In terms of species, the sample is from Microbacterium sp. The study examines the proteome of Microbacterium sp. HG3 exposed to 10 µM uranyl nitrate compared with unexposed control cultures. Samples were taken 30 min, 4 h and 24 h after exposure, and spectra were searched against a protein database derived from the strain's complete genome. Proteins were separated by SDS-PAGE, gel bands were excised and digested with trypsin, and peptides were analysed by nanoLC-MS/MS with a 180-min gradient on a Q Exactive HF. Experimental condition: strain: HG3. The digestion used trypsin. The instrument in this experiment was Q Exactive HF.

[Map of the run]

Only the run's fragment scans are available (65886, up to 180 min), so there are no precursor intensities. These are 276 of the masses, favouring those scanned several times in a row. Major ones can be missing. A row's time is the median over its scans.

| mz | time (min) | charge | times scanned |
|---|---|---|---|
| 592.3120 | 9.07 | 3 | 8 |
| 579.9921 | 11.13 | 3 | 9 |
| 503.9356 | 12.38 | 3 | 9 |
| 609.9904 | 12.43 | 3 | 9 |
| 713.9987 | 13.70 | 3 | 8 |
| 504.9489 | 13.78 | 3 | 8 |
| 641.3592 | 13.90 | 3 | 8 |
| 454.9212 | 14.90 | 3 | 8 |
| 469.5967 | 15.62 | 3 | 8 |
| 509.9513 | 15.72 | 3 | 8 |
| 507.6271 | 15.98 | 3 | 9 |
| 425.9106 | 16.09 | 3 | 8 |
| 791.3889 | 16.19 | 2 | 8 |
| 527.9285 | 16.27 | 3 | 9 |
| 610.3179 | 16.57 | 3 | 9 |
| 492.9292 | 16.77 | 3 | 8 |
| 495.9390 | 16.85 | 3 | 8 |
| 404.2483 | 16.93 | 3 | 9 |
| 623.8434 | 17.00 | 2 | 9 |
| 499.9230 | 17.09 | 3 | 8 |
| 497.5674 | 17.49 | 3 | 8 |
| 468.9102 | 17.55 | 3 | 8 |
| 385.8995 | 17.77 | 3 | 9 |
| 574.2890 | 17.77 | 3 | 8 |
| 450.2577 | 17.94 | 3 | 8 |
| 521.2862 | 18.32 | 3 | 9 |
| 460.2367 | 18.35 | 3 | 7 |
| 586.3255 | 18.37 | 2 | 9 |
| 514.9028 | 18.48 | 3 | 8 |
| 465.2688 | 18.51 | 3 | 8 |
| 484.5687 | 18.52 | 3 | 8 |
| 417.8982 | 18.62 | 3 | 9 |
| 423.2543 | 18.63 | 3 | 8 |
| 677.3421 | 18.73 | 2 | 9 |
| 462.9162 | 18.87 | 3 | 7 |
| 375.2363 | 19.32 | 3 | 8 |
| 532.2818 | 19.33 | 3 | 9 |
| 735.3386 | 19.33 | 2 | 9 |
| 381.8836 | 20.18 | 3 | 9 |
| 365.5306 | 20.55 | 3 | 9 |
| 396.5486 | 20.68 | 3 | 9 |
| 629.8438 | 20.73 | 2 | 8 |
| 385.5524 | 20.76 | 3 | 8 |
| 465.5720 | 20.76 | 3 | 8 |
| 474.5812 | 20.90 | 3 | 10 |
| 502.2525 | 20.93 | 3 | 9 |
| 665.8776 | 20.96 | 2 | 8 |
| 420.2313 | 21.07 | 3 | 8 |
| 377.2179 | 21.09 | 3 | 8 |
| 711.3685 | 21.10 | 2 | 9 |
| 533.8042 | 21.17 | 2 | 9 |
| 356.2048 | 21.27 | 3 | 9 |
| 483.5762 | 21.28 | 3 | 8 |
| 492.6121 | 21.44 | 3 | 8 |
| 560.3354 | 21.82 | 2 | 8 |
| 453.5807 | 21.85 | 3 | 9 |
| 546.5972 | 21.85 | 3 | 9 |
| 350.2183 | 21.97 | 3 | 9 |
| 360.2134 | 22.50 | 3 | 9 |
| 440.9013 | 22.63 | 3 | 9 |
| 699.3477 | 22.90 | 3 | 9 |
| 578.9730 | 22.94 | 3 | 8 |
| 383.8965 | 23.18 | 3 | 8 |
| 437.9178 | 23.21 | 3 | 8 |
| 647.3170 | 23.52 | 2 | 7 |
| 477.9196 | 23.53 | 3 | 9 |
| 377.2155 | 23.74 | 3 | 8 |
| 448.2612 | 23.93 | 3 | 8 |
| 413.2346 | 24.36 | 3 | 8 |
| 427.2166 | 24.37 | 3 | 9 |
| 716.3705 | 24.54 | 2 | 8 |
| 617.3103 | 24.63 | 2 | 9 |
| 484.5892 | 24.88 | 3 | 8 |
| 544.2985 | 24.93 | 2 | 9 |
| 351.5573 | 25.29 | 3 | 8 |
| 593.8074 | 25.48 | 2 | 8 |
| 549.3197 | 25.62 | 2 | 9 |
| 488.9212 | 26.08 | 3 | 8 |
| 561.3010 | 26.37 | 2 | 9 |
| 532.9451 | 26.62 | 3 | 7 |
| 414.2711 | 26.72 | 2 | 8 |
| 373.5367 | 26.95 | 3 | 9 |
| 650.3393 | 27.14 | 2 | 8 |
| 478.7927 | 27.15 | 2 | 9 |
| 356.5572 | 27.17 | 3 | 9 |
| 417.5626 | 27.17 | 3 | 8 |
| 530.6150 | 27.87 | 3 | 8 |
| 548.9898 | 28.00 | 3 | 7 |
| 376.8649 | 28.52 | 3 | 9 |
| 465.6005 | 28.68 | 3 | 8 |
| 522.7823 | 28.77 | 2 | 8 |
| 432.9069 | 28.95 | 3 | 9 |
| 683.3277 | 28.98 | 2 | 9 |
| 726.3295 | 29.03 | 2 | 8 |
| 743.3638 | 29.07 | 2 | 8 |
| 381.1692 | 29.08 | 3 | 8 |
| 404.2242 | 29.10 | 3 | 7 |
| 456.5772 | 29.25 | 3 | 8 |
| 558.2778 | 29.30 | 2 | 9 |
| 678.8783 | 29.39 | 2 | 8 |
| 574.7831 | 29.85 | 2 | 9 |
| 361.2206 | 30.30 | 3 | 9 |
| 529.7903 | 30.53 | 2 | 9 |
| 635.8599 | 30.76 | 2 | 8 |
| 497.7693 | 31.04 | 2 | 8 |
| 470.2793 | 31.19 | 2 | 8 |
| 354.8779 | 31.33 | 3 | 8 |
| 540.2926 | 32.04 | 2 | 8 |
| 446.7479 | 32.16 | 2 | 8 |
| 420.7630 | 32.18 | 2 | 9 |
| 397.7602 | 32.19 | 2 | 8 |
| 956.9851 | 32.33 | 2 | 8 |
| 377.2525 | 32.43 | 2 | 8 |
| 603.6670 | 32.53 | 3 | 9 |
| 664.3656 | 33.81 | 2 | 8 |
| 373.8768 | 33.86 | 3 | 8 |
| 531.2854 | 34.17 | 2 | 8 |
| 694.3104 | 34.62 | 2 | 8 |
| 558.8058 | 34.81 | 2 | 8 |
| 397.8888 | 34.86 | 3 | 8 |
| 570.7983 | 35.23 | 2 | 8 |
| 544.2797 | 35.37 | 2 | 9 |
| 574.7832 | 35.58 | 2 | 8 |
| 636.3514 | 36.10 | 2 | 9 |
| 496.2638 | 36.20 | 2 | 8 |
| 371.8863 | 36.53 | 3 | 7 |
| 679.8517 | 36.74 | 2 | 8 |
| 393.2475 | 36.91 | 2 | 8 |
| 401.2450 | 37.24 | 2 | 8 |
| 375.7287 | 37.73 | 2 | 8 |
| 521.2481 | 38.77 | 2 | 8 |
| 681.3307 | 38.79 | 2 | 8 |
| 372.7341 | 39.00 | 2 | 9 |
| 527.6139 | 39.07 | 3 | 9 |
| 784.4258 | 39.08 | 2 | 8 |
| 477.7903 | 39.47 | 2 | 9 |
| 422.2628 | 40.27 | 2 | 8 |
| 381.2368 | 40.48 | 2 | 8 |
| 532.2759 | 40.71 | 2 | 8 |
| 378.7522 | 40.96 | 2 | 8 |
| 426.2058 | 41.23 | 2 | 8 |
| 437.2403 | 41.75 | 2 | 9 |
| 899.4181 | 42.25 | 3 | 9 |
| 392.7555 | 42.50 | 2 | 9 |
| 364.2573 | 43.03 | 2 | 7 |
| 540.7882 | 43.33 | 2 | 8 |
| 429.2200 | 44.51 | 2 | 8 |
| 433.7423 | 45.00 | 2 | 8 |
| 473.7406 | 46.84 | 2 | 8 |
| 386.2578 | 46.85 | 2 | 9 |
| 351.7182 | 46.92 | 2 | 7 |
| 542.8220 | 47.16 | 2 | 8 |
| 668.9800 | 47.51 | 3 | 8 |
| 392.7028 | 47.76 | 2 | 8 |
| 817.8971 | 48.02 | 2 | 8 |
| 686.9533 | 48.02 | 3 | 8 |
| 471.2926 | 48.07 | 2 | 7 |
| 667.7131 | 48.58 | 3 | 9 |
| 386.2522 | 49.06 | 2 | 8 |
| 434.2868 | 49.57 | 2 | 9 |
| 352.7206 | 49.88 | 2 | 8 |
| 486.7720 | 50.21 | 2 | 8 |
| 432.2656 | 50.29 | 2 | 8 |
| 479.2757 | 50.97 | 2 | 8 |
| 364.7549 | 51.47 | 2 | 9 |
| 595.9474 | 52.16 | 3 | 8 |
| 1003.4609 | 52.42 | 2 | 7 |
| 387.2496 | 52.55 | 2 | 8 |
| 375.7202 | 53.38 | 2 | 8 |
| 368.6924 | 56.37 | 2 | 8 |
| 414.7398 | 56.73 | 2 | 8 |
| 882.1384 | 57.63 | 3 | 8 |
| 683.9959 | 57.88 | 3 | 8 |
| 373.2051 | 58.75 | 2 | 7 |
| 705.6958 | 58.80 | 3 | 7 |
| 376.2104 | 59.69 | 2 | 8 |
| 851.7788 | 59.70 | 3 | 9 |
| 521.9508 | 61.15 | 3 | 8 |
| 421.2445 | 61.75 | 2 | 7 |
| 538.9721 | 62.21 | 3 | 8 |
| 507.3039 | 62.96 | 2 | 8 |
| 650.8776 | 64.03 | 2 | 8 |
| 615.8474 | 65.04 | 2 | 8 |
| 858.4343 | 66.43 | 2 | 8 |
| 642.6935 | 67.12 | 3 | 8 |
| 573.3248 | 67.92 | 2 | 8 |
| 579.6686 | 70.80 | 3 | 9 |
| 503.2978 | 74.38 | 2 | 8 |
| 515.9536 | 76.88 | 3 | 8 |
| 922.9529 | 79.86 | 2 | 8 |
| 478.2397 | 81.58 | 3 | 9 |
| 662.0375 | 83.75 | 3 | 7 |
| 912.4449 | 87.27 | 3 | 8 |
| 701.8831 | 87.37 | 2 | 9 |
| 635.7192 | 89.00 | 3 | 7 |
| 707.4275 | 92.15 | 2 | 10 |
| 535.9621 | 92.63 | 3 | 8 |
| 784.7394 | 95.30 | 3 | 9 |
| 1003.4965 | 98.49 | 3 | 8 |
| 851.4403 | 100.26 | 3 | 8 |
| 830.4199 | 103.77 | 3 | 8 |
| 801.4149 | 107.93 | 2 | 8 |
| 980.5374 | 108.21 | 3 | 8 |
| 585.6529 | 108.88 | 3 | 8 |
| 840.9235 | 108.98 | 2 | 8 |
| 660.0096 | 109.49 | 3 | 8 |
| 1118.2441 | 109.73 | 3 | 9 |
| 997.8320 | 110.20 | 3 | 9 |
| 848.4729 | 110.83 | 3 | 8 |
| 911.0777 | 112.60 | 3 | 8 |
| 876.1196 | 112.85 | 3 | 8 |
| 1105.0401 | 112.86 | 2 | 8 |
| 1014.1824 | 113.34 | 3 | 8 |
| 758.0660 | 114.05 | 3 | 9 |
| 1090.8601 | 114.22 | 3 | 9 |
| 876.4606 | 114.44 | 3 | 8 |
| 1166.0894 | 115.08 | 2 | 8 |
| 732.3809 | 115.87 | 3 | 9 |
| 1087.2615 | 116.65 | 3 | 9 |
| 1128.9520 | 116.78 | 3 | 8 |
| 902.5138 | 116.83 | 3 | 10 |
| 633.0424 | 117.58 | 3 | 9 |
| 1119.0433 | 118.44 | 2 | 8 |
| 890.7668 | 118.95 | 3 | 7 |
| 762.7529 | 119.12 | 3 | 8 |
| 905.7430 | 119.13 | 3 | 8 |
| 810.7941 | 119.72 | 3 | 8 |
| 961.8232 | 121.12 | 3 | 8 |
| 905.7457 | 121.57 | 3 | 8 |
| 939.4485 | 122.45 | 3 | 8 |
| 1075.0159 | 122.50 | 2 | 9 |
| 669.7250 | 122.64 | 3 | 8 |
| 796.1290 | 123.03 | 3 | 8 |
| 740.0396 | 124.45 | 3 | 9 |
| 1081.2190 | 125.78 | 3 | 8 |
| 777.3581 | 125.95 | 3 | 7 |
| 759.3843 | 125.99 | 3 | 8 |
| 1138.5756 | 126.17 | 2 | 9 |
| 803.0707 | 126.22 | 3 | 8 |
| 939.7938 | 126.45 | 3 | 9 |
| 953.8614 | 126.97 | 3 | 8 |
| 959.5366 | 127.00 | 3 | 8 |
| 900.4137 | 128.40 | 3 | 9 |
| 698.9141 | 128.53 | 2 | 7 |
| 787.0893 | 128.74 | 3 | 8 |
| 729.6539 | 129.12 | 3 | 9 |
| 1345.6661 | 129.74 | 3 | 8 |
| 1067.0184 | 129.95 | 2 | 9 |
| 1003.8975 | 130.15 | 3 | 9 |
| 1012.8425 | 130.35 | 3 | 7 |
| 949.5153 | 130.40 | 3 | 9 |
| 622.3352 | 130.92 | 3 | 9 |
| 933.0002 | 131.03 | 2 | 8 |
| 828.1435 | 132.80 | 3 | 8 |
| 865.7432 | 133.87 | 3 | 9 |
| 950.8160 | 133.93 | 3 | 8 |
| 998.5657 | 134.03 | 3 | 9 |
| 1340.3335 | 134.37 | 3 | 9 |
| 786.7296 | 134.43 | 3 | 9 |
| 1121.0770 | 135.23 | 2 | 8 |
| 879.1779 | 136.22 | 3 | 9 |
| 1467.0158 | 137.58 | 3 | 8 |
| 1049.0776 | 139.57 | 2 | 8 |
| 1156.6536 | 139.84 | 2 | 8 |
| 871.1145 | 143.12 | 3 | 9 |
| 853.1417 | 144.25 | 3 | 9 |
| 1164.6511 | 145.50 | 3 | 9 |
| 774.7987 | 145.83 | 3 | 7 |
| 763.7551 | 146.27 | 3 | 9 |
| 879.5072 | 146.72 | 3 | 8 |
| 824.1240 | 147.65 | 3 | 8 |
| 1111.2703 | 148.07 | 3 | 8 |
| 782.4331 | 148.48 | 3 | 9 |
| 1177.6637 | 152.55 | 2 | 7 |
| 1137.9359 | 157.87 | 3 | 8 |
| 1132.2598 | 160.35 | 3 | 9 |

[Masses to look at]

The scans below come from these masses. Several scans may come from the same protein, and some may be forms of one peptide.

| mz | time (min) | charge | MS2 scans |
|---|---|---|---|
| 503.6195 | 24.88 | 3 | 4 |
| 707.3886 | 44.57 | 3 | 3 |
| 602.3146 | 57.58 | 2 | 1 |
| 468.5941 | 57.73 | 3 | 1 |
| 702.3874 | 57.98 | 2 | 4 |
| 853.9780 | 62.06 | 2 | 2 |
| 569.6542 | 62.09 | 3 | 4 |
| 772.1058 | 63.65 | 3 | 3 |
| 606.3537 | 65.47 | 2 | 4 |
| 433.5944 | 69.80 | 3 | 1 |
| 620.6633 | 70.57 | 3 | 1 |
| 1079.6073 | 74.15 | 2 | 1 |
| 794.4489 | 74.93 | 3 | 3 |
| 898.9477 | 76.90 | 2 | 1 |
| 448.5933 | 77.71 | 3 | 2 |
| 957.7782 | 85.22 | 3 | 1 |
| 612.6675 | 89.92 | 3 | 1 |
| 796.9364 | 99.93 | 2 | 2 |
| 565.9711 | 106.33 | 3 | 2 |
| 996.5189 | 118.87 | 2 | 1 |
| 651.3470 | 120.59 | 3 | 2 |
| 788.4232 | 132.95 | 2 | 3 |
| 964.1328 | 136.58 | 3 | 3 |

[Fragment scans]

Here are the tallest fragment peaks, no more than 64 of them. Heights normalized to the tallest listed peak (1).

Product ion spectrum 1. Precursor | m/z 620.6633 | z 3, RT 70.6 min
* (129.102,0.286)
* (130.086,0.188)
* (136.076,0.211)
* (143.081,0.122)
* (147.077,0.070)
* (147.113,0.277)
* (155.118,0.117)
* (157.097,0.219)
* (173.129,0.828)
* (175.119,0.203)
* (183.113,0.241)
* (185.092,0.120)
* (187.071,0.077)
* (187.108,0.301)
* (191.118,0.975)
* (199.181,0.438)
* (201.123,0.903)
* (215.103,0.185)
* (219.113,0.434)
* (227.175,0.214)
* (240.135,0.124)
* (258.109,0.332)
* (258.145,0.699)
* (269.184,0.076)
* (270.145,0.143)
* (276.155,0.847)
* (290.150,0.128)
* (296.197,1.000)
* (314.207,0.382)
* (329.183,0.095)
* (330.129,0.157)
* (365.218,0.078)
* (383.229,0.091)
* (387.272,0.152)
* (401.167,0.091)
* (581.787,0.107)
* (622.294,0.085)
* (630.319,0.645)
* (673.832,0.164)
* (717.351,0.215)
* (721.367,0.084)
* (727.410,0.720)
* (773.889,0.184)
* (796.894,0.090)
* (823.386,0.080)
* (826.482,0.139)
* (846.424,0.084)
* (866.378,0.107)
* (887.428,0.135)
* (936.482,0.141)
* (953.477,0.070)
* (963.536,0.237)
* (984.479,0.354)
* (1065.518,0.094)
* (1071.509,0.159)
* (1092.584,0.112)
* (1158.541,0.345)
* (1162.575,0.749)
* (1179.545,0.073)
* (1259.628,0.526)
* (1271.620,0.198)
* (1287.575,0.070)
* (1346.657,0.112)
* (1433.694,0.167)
Putative peptide: LSILSSPPELREFDEK
Chance of being right: 0.99
Protein: ATP-dependent Clp protease ATP-binding subunit (PWF71_14845, A0AAJ5VA97, Microbacterium maritypicum)
Fragment assignments: b3-H2O 296.197 | b2 201.123 | y2 276.155 | a2 173.129 | y9 1162.575 | y2-H2O 258.145 | y10(2+) 630.319 | y10 1259.628 | int(IL-CO) 199.181 | b3 314.207 | y1-H2O 129.102 | y1 147.113 | b2-H2O 183.113 | int(SP-CO) 157.097 | y12(2+) 717.351 | int(IL) 227.175 | y1-NH3 130.086 | y13(2+) 773.889 | y12 1433.694 | y11(2+) 673.832 | y7 936.482 | int(SP) 185.092 | y11 1346.657 | y9(2+) 581.787 | y8 1065.518 | y6 823.386

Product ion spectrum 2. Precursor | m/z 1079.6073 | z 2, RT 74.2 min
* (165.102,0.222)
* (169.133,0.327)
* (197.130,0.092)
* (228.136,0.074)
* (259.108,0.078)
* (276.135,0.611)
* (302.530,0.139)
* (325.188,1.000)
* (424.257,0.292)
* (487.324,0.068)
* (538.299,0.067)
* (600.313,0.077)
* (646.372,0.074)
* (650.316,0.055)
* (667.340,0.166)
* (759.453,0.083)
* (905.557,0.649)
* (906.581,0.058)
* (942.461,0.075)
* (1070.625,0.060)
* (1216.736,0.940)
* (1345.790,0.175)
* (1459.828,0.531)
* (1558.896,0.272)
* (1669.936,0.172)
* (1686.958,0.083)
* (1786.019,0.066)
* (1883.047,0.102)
Putative peptide: FQPVQVNEPTLPHAINILK
Chance of being right: 0.99
Protein: ATP-dependent Clp protease ATP-binding subunit (PWF71_14845, A0AAJ5VA97, Microbacterium maritypicum)
Fragment assignments: int(QPV) 325.188 | y11 1216.736 | y8 905.557 | b2 276.135 | y13 1459.828 | int(PV-CO) 169.133 | int(PVQV) 424.257 | y14 1558.896 | y12 1345.790 | y15-NH3 1669.936 | int(PVQVNE) 667.340 | int(PV) 197.130 | y15 1686.958 | b2-NH3 259.108 | b5 600.313 | b8 942.461 | int(PHAINI) 646.372 | int(VQ) 228.136 | y4 487.324 | int(PVQVN) 538.299 | y16 1786.019

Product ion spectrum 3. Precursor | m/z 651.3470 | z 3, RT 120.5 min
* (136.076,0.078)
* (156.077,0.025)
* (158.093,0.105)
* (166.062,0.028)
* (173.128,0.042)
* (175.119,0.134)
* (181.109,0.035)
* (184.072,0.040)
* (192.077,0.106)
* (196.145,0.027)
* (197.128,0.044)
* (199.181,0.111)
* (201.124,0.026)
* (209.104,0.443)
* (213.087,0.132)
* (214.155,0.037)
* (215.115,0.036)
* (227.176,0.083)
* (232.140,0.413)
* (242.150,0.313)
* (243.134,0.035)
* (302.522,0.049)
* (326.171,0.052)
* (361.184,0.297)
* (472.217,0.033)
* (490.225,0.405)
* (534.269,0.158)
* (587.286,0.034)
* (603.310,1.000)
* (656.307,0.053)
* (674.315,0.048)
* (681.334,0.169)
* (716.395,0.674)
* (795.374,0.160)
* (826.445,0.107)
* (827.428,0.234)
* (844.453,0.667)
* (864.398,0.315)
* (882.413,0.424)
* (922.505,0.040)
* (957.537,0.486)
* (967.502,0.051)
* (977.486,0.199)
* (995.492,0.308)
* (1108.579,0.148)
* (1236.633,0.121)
Putative peptide: AHPDIFNSLLQILEEGR
Chance of being right: 0.99
Protein: ATP-dependent Clp protease ATP-binding subunit (PWF71_14845, A0AAJ5VA97, Microbacterium maritypicum)
Fragment assignments: y5 603.310 | y6 716.395 | y7 844.453 | y8 957.537 | b2 209.104 | b8 882.413 | y2 232.140 | y4 490.225 | b8-H2O 864.398 | int(LQ) 242.150 | b9 995.492 | y3 361.184 | y7-NH3 827.428 | b9-H2O 977.486 | b6 681.334 | b7 795.374 | b5 534.269 | b10 1108.579 | y1 175.119 | int(PD) 213.087 | b11 1236.633 | int(LL-CO) 199.181 | y7-H2O 826.445 | y1-NH3 158.093 | int(LL) 227.176 | int(PDI) 326.171 | a9 967.502 | int(PDIFNS) 674.315 | int(SL-CO) 173.128 | int(LQ-CO) 214.155 | y2-NH3 215.115 | int(LE) 243.134 | a2 181.109 | int(PDIFN) 587.286 | y4-H2O 472.217 | int(SL) 201.124

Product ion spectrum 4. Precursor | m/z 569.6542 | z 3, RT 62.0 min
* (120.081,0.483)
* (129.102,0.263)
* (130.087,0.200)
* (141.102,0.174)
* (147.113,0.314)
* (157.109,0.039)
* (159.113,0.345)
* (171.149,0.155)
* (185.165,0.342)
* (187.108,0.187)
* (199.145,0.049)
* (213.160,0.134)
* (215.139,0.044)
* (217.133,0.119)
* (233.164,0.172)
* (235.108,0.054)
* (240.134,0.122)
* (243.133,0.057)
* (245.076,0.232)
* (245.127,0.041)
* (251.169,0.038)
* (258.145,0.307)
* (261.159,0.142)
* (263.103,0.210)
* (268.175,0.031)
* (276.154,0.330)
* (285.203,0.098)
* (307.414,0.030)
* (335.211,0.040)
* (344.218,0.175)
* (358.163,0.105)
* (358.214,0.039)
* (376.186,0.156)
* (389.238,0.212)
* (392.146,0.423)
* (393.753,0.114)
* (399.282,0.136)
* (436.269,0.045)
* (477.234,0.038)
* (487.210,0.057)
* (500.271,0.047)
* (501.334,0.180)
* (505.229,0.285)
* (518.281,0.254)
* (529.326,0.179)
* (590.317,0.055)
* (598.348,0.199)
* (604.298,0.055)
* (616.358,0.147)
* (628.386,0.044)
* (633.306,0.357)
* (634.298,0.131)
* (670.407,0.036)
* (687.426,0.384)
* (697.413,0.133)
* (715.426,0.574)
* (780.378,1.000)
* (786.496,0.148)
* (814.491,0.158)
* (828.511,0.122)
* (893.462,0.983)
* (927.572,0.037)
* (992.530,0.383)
Putative peptide: RKPFSVVLFDEIEK
Chance of being right: 0.99
Protein: ATP-dependent Clp protease ATP-binding subunit (PWF71_14845, A0AAJ5VA97, Microbacterium maritypicum)
Fragment assignments: y6 780.378 | y7 893.462 | b6 715.426 | immonium F 120.081 | int(FDE) 392.146 | a6 687.426 | y8 992.530 | y5 633.306 | int(SV-CO) 159.113 | int(VL-CO) 185.165 | y2 276.154 | y1 147.113 | y2-H2O 258.145 | int(LFDE) 505.229 | y1-H2O 129.102 | y4 518.281 | int(DE) 245.076 | y3 389.238 | int(FD) 263.103 | y1-NH3 130.087 | b5-H2O 598.348 | int(SV) 187.108 | b4 529.326 | int(LF-CO) 233.164 | b7 814.491 | int(LFD) 376.186 | int(VV-CO) 171.149 | a7 786.496 | b5 616.358 | int(LF) 261.159 | int(VL) 213.160 | b6-H2O 697.413 | int(PF-CO) 217.133 | int(DEI) 358.163 | b2 285.203 | int(EI) 243.133 | int(FS) 235.108 | int(VV) 199.145 | y4-H2O 500.271 | int(EI-CO) 215.139 | int(PF) 245.127 | b6(2+) 358.214 | b8 927.572 | b2-NH3 268.175

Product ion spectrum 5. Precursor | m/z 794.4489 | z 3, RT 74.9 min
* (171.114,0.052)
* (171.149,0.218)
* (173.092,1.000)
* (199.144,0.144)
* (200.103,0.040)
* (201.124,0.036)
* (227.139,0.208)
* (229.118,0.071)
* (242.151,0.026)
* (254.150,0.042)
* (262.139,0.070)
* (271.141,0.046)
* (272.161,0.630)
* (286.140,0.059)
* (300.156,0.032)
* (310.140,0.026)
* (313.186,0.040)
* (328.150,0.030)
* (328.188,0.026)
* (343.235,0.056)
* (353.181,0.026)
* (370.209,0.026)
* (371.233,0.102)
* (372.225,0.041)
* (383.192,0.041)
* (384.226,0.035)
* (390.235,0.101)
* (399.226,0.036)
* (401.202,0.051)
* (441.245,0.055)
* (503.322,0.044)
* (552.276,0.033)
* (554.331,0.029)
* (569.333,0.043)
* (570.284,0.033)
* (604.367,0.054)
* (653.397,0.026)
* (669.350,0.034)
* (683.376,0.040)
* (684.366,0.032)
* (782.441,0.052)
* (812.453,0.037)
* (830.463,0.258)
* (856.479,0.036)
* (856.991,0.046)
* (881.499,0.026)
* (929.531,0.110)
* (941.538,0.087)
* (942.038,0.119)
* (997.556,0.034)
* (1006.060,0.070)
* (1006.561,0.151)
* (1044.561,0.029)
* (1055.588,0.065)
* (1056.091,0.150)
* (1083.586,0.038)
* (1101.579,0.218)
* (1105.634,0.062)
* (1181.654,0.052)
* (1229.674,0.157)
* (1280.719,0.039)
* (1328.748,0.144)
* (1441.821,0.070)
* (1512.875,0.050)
Putative peptide: TAVVEGLAQAIVKGDVPETLKDK
Chance of being right: 0.99
Protein: ATP-dependent Clp protease ATP-binding subunit (PWF71_14845, A0AAJ5VA97, Microbacterium maritypicum)
Fragment assignments: b2 173.092 | b3 272.161 | y7 830.463 | y10 1101.579 | int(VV-CO) 171.149 | y11 1229.674 | y19(2+) isotope 1006.561 | y20(2+) isotope 1056.091 | int(VV) 199.144 | y12 1328.748 | y18(2+) isotope 942.038 | y8 929.531 | b4 371.233 | y3 390.235 | y18(2+) 941.538 | int(VE) 229.118 | y2 262.139 | y19(2+) 1006.060 | y13 1441.821 | y20(2+) 1055.588 | int(VEG) 286.140 | a4 343.235 | y5 604.367 | int(AV) 171.114 | y14 1512.875 | int(AQA) 271.141 | y4 503.322 | int(PETLK) 569.333 | b3-H2O 254.150 | y3-H2O 372.225 | int(LAQ) 313.186 | int(AQ) 200.103 | y10-H2O 1083.586 | y7-H2O 812.453 | int(VE-CO) 201.124 | y16(2+) 856.479 | int(AVVE) 399.226 | int(LAQA) 384.226 | y19-NH3(2+) 997.556 | int(EGL) 300.156 | int(PET) 328.150 | y9 1044.561 | int(GLAQ) 370.209 | int(PET-H2O) 310.140 | int(GLA) 242.151 | int(VVE) 328.188

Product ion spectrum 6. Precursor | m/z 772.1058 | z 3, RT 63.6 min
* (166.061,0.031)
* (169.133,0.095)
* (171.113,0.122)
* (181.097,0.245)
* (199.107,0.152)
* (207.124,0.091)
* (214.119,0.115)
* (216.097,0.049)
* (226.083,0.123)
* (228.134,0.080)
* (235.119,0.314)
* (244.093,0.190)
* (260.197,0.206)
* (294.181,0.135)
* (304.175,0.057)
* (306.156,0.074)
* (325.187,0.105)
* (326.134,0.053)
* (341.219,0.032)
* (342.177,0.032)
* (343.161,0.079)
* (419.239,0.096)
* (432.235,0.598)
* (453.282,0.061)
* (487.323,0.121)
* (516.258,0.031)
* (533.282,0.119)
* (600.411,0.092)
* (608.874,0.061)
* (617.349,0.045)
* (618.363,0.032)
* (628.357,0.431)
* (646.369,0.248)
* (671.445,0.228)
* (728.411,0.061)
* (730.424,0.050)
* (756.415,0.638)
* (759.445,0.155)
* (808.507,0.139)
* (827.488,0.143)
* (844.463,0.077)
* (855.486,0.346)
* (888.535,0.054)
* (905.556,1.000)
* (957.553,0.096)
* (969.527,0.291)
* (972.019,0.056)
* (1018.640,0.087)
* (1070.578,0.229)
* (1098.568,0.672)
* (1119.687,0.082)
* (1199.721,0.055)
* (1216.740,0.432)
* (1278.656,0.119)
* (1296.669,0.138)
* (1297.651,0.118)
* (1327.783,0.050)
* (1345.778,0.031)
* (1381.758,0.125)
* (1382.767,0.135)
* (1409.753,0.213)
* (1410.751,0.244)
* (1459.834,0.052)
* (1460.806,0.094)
Compared with scan 2, the neutral mass is about 156.10 Da heavier. Shared peaks include that scan's y4, y8, y11, y12 and y13. Moved by the same mass: scan 2's b2 to 432.235 (b3 here), b5 to 756.415 (b6 here), b8 to 1098.568 (b9 here).
Putative peptide: RFQPVQVNEPTLPHAINILK
Chance of being right: 0.99
Protein: ATP-dependent Clp protease ATP-binding subunit (PWF71_14845, A0AAJ5VA97, Microbacterium maritypicum)
Fragment assignments: y8 905.556 | b9 1098.568 | b6 756.415 | b3 432.235 | y11 1216.740 | b5 628.357 | b7 855.486 | int(PH) 235.119 | b8 969.527 | int(PHAINI) 646.369 | int(PT-H2O) 181.097 | b12 isotope 1410.751 | a9 1070.578 | y6 671.445 | b12 1409.753 | y2 260.197 | int(NE) 244.093 | int(PT) 199.107 | a7 827.488 | y7 808.507 | b11 1296.669 | a12 isotope 1382.767 | a12 1381.758 | int(NE-H2O) 226.083 | int(PT-CO) 171.113 | y4 487.323 | b11-H2O 1278.656 | int(PHAIN) 533.282 | int(VN) 214.119 | int(QPV) 325.187 | b7-H2O(2+) 419.239 | y5 600.411 | int(PH-CO) 207.124 | y9 1018.640 | y10 1119.687 | int(VQ) 228.134 | int(VNE) 343.161 | int(PHA) 306.156 | y8(2+) 453.282 | y11(2+) 608.874 | b2 304.175 | y11-NH3 1199.721 | y8-NH3 888.535 | y13 1459.834 | y12-H2O 1327.783 | int(NE-CO) 216.097 | int(INI) 341.219 | int(QVN) 342.177 | y12 1345.778

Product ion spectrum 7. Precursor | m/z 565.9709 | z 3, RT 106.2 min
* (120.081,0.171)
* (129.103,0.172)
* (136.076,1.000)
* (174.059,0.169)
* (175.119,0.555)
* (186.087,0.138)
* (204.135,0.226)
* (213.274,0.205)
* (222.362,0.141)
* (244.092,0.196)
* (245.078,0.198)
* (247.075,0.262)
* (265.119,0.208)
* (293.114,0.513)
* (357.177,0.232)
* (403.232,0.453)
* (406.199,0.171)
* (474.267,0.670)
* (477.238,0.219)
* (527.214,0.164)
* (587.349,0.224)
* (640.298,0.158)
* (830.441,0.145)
Putative peptide: YEIYAIINELAAQGK
Chance of being right: 0.99
Fragment assignments: immonium Y 136.076 | y5 474.267 | b2 293.114 | y4 403.232 | int(INE) 357.177 | y2 204.135 | y6 587.349 | int(EIYA) 477.238 | a2 265.119 | int(NE) 244.092 | y1-H2O 129.103 | b3 406.199 | b5 640.298 | y8 830.441 | int(QG) 186.087

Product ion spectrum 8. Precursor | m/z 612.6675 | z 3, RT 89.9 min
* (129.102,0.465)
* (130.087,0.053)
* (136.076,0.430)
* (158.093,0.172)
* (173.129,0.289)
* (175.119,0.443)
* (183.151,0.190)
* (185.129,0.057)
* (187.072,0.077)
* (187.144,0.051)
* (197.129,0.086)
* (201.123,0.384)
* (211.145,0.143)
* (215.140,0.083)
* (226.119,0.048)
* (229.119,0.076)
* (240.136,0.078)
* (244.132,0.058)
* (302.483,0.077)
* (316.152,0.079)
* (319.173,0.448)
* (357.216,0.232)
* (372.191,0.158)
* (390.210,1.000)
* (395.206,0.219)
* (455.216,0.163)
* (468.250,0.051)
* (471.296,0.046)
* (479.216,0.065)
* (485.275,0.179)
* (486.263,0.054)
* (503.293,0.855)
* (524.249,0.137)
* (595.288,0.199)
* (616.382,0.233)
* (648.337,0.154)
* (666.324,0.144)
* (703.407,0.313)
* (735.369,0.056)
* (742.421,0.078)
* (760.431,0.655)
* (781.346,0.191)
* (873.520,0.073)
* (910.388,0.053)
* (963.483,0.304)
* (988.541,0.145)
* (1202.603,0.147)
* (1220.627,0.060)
Putative peptide: DKQLYSLDLGSLIAGSR
Chance of being right: 0.98
Protein: ATP-dependent Clp protease ATP-binding subunit (PWF71_14845, A0AAJ5VA97, Microbacterium maritypicum)
Fragment assignments: y4 390.210 | y5 503.293 | y8 760.431 | y3 319.173 | y1 175.119 | immonium Y 136.076 | int(SL) 201.123 | y7 703.407 | b8 963.483 | int(SL-CO) 173.129 | y6 616.382 | b4 485.275 | y1-NH3 158.093 | b3 372.191 | b5 648.337 | b11-H2O 1202.603 | y10 988.541 | b5-NH3(2+) 316.152 | y8-H2O 742.421 | int(LD) 229.119 | y9 873.520 | int(YSLD) 479.216 | b11 1220.627 | b2 244.132 | int(IA) 185.129 | b6 735.369 | y5-NH3 486.263 | b4-NH3 468.250 | b2-H2O 226.119

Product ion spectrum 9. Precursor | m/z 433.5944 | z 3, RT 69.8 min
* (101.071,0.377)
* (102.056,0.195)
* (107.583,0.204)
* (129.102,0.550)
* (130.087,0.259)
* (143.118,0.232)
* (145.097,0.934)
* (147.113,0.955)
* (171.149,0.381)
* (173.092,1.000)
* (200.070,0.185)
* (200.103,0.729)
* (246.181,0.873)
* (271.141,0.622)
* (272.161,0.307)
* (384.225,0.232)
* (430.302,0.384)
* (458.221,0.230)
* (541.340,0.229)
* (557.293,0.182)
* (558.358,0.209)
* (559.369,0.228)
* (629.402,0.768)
Compared with scan 5, this peptide measures about 1082.56 Da lighter. The peaks in common include that scan's b2 and b3. Moved by the same mass: scan 5's y11 to 147.113 (y1 here), y12 to 246.181 (y2 here), y14 to 430.302 (y4 here).
Putative peptide: TAVVEGLAQAIVK
Chance of being right: 0.99
Protein: ATP-dependent Clp protease ATP-binding subunit (PWF71_14845, A0AAJ5VA97, Microbacterium maritypicum)
Fragment assignments: b2 173.092 | y1 147.113 | a2 145.097 | y2 246.181 | y6 629.402 | int(AQ) 200.103 | int(AQA) 271.141 | y1-H2O 129.102 | y4 430.302 | immonium Q 101.071 | b3 272.161 | y1-NH3 130.087 | int(LAQA) 384.225 | y5 558.358 | immonium E 102.056 | b6 557.293

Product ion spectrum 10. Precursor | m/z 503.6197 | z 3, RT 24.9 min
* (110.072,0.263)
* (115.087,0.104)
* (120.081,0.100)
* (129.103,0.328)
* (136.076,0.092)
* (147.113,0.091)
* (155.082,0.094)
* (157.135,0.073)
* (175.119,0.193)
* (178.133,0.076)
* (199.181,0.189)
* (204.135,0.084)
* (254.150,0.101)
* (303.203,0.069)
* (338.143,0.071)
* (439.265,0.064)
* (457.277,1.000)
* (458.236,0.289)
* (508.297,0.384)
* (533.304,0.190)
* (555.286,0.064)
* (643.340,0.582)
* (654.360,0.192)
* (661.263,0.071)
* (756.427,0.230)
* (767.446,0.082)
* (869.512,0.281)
Putative peptide: SKNNPVLIGEPGVGK
Chance of being right: 0.99
Protein: ATP-dependent Clp protease ATP-binding subunit (PWF71_14845, A0AAJ5VA97, Microbacterium maritypicum)
Fragment assignments: y5 457.277 | y7 643.340 | y1-H2O 129.103 | y9 869.512 | y8 756.427 | int(PGV) 254.150 | int(PG) 155.082 | y1 147.113 | y2 204.135 | y3 303.203

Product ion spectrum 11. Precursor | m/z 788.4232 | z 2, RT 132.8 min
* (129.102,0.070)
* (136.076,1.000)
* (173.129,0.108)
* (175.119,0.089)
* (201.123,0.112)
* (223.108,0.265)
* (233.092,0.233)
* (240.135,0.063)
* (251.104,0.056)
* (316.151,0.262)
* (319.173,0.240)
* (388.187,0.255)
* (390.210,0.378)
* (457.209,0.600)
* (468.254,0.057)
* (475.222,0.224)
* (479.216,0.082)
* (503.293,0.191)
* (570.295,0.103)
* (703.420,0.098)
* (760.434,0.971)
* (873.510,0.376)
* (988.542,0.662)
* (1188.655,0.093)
Compared with scan 8, the neutral mass is about 260.15 Da lighter. Shared peaks include scan 8's y1, y3, y4, y5, y8, y9 and y10. Shifted by that mass: that scan's b5 to 388.187 (b3 here), b6 to 475.222 (b4 here).
Putative peptide: [Gln->pyro-Glu]-QLYSLDLGSLIAGSR
Chance of being right: 0.99
Protein: ATP-dependent Clp protease ATP-binding subunit (PWF71_14845, A0AAJ5VA97, Microbacterium maritypicum)
Fragment assignments: immonium Y 136.076 | y8 760.434 | y10 988.542 | b4-H2O 457.209 | y4 390.210 | y9 873.510 | int(YS-CO) 223.108 | int(SLD) 316.151 | b3 388.187 | y3 319.173 | int(YS-H2O) 233.092 | b4 475.222 | y5 503.293 | int(SL) 201.123 | int(SL-CO) 173.129 | b5-H2O 570.295 | y12 1188.655 | y1 175.119 | int(YSLD) 479.216 | int(YS) 251.104

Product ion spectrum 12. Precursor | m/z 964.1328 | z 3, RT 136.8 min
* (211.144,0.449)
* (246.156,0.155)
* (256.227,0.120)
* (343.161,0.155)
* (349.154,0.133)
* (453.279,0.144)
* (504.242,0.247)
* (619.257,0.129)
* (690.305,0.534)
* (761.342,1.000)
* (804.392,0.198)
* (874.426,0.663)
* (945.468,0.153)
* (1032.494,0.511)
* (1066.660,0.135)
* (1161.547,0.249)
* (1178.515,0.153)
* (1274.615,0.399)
Putative peptide: AYNLDQVMDGALDPIIESAIAADEEAR
Chance of being right: 0.99
Fragment assignments: y7 761.342 | y8 874.426 | y6 690.305 | y10 1032.494 | int(PI) 211.144 | y12 1274.615 | y11 1161.547 | y4 504.242 | b7 804.392 | y2 246.156 | int(NLD) 343.161 | b11 1178.515 | y9 945.468 | b3 349.154

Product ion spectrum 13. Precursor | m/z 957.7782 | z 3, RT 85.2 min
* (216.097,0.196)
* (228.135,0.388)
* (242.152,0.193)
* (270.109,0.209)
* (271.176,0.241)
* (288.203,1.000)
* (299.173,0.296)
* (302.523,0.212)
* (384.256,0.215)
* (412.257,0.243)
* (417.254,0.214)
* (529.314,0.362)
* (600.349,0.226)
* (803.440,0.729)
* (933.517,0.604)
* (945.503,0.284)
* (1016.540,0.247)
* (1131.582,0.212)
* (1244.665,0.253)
Putative peptide: M[Oxidation]RDEATDYGPDAAAFLDAAAGTLDGGKR
Chance of being right: 0.60
Fragment assignments: y8 803.440 | y10 945.503 | y13 1244.665 | y11 1016.540 | y4 417.254 | y12 1131.582 | int(GPD) 270.109

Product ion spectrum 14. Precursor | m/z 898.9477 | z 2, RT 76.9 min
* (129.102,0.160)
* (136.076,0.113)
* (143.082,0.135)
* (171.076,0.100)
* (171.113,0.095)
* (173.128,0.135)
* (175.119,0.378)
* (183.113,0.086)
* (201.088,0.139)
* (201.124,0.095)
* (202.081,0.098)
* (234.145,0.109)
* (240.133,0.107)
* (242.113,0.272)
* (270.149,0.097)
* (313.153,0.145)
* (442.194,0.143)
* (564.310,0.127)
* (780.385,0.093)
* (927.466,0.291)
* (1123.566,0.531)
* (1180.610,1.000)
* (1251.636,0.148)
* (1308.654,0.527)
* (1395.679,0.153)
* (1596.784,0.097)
Putative peptide: VTSNSGAGPVFTDELFR
Chance of being right: 0.99
Fragment assignments: y10 1180.610 | y9 1123.566 | y12 1308.654 | y1 175.119 | y7 927.466 | y13 1395.679 | y11 1251.636 | a2 173.128 | y4 564.310 | int(SN) 202.081 | b3-H2O 270.149 | y15 1596.784 | b2 201.124 | y6 780.385 | b2-H2O 183.113

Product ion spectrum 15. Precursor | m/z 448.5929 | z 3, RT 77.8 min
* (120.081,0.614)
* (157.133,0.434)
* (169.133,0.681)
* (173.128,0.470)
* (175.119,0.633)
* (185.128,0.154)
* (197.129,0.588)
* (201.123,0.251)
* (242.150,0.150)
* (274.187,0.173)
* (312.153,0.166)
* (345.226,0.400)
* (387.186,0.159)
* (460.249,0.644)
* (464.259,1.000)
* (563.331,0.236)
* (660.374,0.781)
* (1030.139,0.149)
Putative peptide: ALESLGISLDAVR
Chance of being right: 0.90
Other contenders: LSELLGAPVAFAR (0.05)
More than one sequence is compatible with the scan.
Protein: ATP-dependent Clp protease ATP-binding subunit (PWF71_14845, A0AAJ5VA97, Microbacterium maritypicum)
Fragment assignments (top candidate): y6 660.374 | y4 460.249 | y1 175.119 | int(SL-CO) 173.128 | a2 157.133 | y3 345.226 | int(SL) 201.123 | y2 274.187 | int(ESLG) 387.186 | b2 185.128

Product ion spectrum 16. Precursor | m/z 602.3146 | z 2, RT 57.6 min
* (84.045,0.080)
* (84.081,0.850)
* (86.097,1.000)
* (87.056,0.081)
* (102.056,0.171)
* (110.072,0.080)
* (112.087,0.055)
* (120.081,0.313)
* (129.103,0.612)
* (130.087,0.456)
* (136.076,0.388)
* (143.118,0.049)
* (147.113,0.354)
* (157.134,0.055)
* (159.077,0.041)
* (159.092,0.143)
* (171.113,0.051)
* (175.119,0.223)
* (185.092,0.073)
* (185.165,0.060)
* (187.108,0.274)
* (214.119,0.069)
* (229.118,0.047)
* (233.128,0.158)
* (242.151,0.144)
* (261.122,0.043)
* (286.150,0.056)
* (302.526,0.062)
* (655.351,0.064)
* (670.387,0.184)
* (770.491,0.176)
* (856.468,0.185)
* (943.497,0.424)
Putative peptide: YPSWVERVPA
Chance of being right: 0.90
Fragment assignments: y8 943.497 | immonium Y 136.076 | y2 187.108 | y7 856.468 | y6 670.387 | immonium E 102.056 | a2 233.128 | immonium W 159.092 | immonium E-H2O 84.045 | immonium R-NH3 112.087 | b2 261.122

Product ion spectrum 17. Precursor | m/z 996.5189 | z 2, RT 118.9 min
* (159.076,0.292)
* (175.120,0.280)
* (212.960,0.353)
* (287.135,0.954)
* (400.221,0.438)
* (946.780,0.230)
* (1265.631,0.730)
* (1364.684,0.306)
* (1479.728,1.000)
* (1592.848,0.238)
Putative peptide: SAQLIDVDDLAEYIVTAR
Chance of being right: 0.90
Fragment assignments: y13 1479.728 | b3 287.135 | y11 1265.631 | b4 400.221 | y12 1364.684 | b2 159.076 | y1 175.120 | y14 1592.848

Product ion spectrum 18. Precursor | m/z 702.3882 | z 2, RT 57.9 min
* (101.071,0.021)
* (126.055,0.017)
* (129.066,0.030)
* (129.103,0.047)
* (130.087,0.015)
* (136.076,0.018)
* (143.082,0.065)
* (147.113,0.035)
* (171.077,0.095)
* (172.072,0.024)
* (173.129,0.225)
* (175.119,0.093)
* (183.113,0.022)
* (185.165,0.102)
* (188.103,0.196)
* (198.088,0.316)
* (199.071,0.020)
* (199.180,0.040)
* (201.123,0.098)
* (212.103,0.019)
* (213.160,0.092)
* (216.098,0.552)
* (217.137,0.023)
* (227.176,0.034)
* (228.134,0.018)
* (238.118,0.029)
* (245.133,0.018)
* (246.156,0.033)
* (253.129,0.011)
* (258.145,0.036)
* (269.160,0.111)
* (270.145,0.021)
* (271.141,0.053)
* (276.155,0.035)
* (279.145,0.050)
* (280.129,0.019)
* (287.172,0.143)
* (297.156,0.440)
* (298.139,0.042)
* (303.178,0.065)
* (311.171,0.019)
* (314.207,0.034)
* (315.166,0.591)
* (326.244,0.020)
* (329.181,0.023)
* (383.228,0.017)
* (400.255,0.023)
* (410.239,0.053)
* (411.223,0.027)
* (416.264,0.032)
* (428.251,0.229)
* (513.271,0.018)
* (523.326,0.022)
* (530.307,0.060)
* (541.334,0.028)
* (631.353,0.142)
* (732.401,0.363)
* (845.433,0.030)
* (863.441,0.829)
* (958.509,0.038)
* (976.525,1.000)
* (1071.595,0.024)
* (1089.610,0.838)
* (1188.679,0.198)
Putative peptide: NTVIIMTTNLGAR
Chance of being right: 0.99
Protein: ATP-dependent Clp protease ATP-binding subunit (PWF71_14845, A0AAJ5VA97, Microbacterium maritypicum)
Fragment assignments: y9 976.525 | y10 1089.610 | y8 863.441 | b3 315.166 | b2 216.098 | b3-H2O 297.156 | y7 732.401 | b2-H2O 198.088 | b4 428.251 | int(TV-CO) 173.129 | y11 1188.679 | a2 188.103 | a3 287.172 | y6 631.353 | int(VI-CO) 185.165 | int(TV) 201.123 | y1 175.119 | int(VI) 213.160 | y3 303.178 | y5 530.307 | b4-H2O 410.239 | b3-NH3 298.139 | int(II-CO) 199.180 | y9-H2O 958.509 | int(II) 227.176 | int(TVI) 314.207 | y2 246.156 | y4 416.264 | y8-H2O 845.433 | int(GA) 129.066 | b5 541.334 | b4-NH3 411.223 | y10-H2O 1071.595 | int(TNL) 329.181 | int(IM-CO) 217.137 | a4 400.255 | int(TV-H2O) 183.113 | b5-H2O 523.326 | int(GA-CO) 101.071 | int(VII) 326.244 | b2-NH3 199.071 | int(TNL-H2O) 311.171 | int(IM) 245.133 | int(NL) 228.134

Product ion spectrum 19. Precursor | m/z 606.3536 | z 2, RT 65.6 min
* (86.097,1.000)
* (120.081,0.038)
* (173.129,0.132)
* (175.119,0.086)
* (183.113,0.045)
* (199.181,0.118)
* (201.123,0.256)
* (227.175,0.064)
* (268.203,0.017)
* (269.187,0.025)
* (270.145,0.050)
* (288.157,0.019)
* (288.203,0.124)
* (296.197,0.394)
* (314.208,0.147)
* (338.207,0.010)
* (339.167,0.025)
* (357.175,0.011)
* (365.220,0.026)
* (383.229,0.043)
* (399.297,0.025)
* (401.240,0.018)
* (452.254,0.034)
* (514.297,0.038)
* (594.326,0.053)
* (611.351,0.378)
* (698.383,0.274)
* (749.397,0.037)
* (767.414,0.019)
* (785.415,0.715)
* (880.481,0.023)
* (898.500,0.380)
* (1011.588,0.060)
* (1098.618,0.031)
Compared with scan 1, the neutral mass is about 648.28 Da lighter. The peaks in common include scan 1's b2 and b3. Shifted by that mass: scan 1's y7 to 288.203 (y2 here), y9 to 514.297 (y4 here), y10 to 611.351 (y5 here), y11 to 698.383 (y6 here), y12 to 785.415 (y7 here).
Putative peptide: LSILSSPPELR
Chance of being right: 0.99
Protein: ATP-dependent Clp protease ATP-binding subunit (PWF71_14845, A0AAJ5VA97, Microbacterium maritypicum)
Fragment assignments: immonium L/I 86.097 | y7 785.415 | b3-H2O 296.197 | y8 898.500 | y5 611.351 | y6 698.383 | b2 201.123 | b3 314.208 | a2 173.129 | y2 288.203 | int(IL-CO) 199.181 | y1 175.119 | int(IL) 227.175 | y9 1011.588 | y5-NH3 594.326 | int(LSS-H2O) 270.145 | b2-H2O 183.113 | y4 514.297 | y10 1098.618 | y8-H2O 880.481 | int(LSS) 288.157 | int(SILS) 401.240

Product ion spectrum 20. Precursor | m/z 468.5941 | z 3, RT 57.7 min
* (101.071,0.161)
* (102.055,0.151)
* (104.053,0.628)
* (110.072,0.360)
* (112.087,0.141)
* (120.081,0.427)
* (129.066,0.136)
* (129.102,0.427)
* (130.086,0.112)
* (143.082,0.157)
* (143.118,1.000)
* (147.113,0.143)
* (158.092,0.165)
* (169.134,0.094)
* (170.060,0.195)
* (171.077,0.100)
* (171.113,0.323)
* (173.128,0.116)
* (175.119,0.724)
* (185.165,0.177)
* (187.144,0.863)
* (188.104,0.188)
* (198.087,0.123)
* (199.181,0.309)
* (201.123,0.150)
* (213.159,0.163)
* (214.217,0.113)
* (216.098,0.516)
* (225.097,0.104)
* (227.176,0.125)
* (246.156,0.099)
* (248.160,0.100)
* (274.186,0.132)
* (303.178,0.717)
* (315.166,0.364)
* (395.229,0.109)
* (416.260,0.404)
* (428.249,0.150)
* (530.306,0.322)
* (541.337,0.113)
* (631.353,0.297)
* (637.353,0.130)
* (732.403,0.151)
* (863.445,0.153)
Same neutral mass as scan 18, in a different charge state and at about the same time. The peaks in common include that scan's y1, y2, y3, y4, y5, y6, y7 and y8.
Putative peptide: NTVIIMTTNLGAR
Chance of being right: 0.99
Protein: ATP-dependent Clp protease ATP-binding subunit (PWF71_14845, A0AAJ5VA97, Microbacterium maritypicum)
Fragment assignments: int(LG-CO) 143.118 | y1 175.119 | y3 303.178 | immonium M 104.053 | b2 216.098 | y4 416.260 | b3 315.166 | int(LG) 171.113 | y5 530.306 | int(II-CO) 199.181 | y6 631.353 | a2 188.104 | int(VI-CO) 185.165 | y1-NH3 158.092 | int(VI) 213.159 | int(GA-CO) 101.071 | y8 863.445 | y7 732.403 | b4 428.249 | int(TV) 201.123 | immonium R-NH3 112.087 | int(GA) 129.066 | int(II) 227.176 | b2-H2O 198.087 | int(TV-CO) 173.128 | b5 541.337 | y2 246.156

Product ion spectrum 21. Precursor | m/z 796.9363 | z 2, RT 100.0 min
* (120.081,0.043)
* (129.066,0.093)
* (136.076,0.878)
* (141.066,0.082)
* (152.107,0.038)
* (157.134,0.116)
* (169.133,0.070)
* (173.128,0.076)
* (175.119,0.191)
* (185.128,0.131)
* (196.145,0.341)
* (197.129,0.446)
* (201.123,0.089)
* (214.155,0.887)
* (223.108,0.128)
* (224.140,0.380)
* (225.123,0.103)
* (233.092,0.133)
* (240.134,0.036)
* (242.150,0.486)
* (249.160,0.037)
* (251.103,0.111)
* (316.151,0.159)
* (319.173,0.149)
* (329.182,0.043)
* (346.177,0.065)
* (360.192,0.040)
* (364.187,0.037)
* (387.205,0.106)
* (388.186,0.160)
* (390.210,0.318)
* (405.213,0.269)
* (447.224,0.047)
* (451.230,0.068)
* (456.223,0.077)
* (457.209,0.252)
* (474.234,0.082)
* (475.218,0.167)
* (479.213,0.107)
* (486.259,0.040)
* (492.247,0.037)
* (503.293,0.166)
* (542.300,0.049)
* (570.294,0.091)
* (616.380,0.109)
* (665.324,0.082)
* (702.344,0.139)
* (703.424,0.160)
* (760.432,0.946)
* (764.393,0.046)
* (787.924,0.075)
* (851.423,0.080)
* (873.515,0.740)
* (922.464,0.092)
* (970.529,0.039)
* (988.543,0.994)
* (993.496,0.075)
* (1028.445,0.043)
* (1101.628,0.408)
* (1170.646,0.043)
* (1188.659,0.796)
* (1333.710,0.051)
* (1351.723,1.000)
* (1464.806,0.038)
Relative to scan 11, the neutral mass is about 17.03 Da heavier. Recurring here: scan 11's y1, y3, y4, y5, y8, y9, y10 and y12. Moved by the same mass: that scan's b3 to 405.213, b4 to 492.247.
Putative peptide: QLYSLDLGSLIAGSR
Chance of being right: 0.99
Protein: ATP-dependent Clp protease ATP-binding subunit (PWF71_14845, A0AAJ5VA97, Microbacterium maritypicum)
Fragment assignments: y13 1351.723 | y10 988.543 | y8 760.432 | a2 214.155 | immonium Y 136.076 | y12 1188.659 | y9 873.515 | b2 242.150 | y11 1101.628 | b2-H2O 224.140 | y4 390.210 | b3 405.213 | y1 175.119 | b4-NH3 475.218 | y5 503.293 | b3-NH3 388.186 | int(SLD) 316.151 | y3 319.173 | b6-H2O 702.344 | int(YS-H2O) 233.092 | int(YS-CO) 223.108 | int(YS) 251.103 | y6 616.380 | int(YSLD) 479.213 | b3-H2O 387.205 | b2-NH3 225.123 | int(AG) 129.066 | int(SL) 201.123 | b4-H2O 474.234 | int(SL-CO) 173.128 | prec-H2O(2+) 787.924 | int(LYS-H2O) 346.177 | y13-H2O 1333.710 | y12-H2O 1170.646 | int(IAGS) 329.182 | y10-H2O 970.529 | y14 1464.806 | b4 492.247 | int(LYS) 364.187
Probable co-eluting peptide: ALAPAFPHDAEYLAASVVDFER, charge 3, m/z 797.07; its peaks: b2 185.128 | y3 451.230 | y5 665.324 | y6 764.393 | y7 851.423 | y8 922.464 | y9 993.496

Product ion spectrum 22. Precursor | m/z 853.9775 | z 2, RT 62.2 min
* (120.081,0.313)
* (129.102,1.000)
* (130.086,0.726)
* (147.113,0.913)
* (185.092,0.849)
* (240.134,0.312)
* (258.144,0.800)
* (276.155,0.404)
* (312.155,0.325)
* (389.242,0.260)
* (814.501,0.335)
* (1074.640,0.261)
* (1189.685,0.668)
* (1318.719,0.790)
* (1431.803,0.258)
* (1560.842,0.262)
Same neutral mass as scan 4, in a different charge state and at about the same time. Recurring here: scan 4's b7, y1, y2 and y3.
Putative peptide: RKPFSVVLFDEIEK
Chance of being right: 0.90
Protein: ATP-dependent Clp protease ATP-binding subunit (PWF71_14845, A0AAJ5VA97, Microbacterium maritypicum)
Fragment assignments: y1-H2O 129.102 | y1 147.113 | y2-H2O 258.144 | b11 1318.719 | y1-NH3 130.086 | b10 1189.685 | y2 276.155 | b7 814.501 | immonium F 120.081 | b13 1560.842 | b9 1074.640 | y3 389.242 | b12 1431.803

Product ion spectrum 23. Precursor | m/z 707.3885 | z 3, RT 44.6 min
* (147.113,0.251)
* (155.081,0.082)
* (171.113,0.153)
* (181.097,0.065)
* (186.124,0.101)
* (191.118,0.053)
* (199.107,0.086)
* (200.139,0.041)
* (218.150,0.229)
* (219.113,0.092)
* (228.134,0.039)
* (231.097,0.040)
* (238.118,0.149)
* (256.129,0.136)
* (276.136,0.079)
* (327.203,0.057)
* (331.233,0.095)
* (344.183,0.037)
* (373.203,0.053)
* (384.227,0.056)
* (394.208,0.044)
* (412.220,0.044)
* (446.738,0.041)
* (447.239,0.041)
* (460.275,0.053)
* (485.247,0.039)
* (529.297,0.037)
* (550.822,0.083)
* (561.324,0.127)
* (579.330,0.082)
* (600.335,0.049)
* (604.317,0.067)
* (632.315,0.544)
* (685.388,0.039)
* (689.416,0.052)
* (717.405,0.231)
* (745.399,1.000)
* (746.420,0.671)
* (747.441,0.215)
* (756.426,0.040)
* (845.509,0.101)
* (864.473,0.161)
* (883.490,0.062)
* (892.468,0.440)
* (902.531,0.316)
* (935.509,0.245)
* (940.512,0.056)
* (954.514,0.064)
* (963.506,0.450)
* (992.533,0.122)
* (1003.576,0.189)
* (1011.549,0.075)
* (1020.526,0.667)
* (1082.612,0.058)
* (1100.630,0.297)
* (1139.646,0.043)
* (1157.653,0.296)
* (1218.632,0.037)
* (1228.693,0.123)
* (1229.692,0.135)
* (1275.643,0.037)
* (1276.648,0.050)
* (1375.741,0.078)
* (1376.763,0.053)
Putative peptide: RPSGSFIFAGPTGVGKTELAK
Chance of being right: 0.99
Protein: ATP-dependent Clp protease ATP-binding subunit (PWF71_14845, A0AAJ5VA97, Microbacterium maritypicum)
Fragment assignments: b7 745.399 | b10 1020.526 | b6 632.315 | b9 963.506 | b8 892.468 | y9 902.531 | y11 1100.630 | y12 1157.653 | y1 147.113 | a9 935.509 | a7 717.405 | y2 218.150 | y10 1003.576 | a8 864.473 | int(PT-CO) 171.113 | int(GPT-H2O) 238.118 | int(GPT) 256.129 | y13 isotope 1229.692 | y5 561.324 | y13 1228.693 | a10 992.533 | y8 845.509 | int(GK) 186.124 | y3 331.233 | int(FA) 219.113 | int(PT) 199.107 | y11(2+) 550.822 | int(GP) 155.081 | y12(2+) 579.330 | int(FAG) 276.136 | a6 604.317 | int(PT-H2O) 181.097 | y11-H2O 1082.612 | int(FA-CO) 191.118 | b7(2+) 373.203 | y4 460.275 | y6 689.416 | b13 isotope 1276.648 | int(PTGVG) 412.220 | y12-H2O 1139.646 | y2-H2O 200.139 | b8(2+) isotope 447.239 | b8(2+) 446.738 | int(TE) 231.097 | b5 485.247 | b13 1275.643 | int(TEL) 344.183 | b12 1218.632

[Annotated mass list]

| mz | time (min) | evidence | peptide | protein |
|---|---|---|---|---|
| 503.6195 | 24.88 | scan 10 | SKNNPVLIGEPGVGK | ATP-dependent Clp protease ATP-binding subunit (A0AAJ5VA97) |
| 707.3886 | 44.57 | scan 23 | RPSGSFIFAGPTGVGKTELAK | ATP-dependent Clp protease ATP-binding subunit (A0AAJ5VA97) |
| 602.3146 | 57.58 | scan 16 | YPSWVERVPA | - |
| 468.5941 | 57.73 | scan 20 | NTVIIMTTNLGAR | ATP-dependent Clp protease ATP-binding subunit (A0AAJ5VA97) |
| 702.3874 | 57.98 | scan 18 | NTVIIMTTNLGAR | ATP-dependent Clp protease ATP-binding subunit (A0AAJ5VA97) |
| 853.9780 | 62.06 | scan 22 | RKPFSVVLFDEIEK | ATP-dependent Clp protease ATP-binding subunit (A0AAJ5VA97) |
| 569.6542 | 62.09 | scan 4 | RKPFSVVLFDEIEK | ATP-dependent Clp protease ATP-binding subunit (A0AAJ5VA97) |
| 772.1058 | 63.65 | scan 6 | RFQPVQVNEPTLPHAINILK | ATP-dependent Clp protease ATP-binding subunit (A0AAJ5VA97) |
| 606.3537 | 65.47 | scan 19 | LSILSSPPELR | ATP-dependent Clp protease ATP-binding subunit (A0AAJ5VA97) |
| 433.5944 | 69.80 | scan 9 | TAVVEGLAQAIVK | ATP-dependent Clp protease ATP-binding subunit (A0AAJ5VA97) |
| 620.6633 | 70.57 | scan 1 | LSILSSPPELREFDEK | ATP-dependent Clp protease ATP-binding subunit (A0AAJ5VA97) |
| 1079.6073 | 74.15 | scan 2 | FQPVQVNEPTLPHAINILK | ATP-dependent Clp protease ATP-binding subunit (A0AAJ5VA97) |
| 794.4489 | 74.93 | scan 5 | TAVVEGLAQAIVKGDVPETLKDK | ATP-dependent Clp protease ATP-binding subunit (A0AAJ5VA97) |
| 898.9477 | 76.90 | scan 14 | VTSNSGAGPVFTDELFR | - |
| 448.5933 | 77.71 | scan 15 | ALESLGISLDAVR | ATP-dependent Clp protease ATP-binding subunit (A0AAJ5VA97) |
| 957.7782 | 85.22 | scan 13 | M[Oxidation]RDEATDYGPDAAAFLDAAAGTLDGGKR (uncertain) | - |
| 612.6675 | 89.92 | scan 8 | DKQLYSLDLGSLIAGSR | ATP-dependent Clp protease ATP-binding subunit (A0AAJ5VA97) |
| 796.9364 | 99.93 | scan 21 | QLYSLDLGSLIAGSR | ATP-dependent Clp protease ATP-binding subunit (A0AAJ5VA97) |
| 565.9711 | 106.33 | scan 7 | YEIYAIINELAAQGK | - |
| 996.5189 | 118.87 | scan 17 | SAQLIDVDDLAEYIVTAR | - |
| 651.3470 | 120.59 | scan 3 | AHPDIFNSLLQILEEGR | ATP-dependent Clp protease ATP-binding subunit (A0AAJ5VA97) |
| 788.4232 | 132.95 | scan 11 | [Gln->pyro-Glu]-QLYSLDLGSLIAGSR | ATP-dependent Clp protease ATP-binding subunit (A0AAJ5VA97) |
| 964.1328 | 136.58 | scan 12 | AYNLDQVMDGALDPIIESAIAADEEAR | - |

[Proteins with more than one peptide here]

- Scans 1, 2, 3, 4, 5, 6, 8, 9, 10, 11, 15, 18, 19, 20, 21, 22 and 23: 14 peptides of ATP-dependent Clp protease ATP-binding subunit (PWF71_14845, A0AAJ5VA97, Microbacterium maritypicum). These scans cover residues 48-60, 208-260, 341-360, 412-427, 544-564, 616-646 and 659-671 of its 844 residues.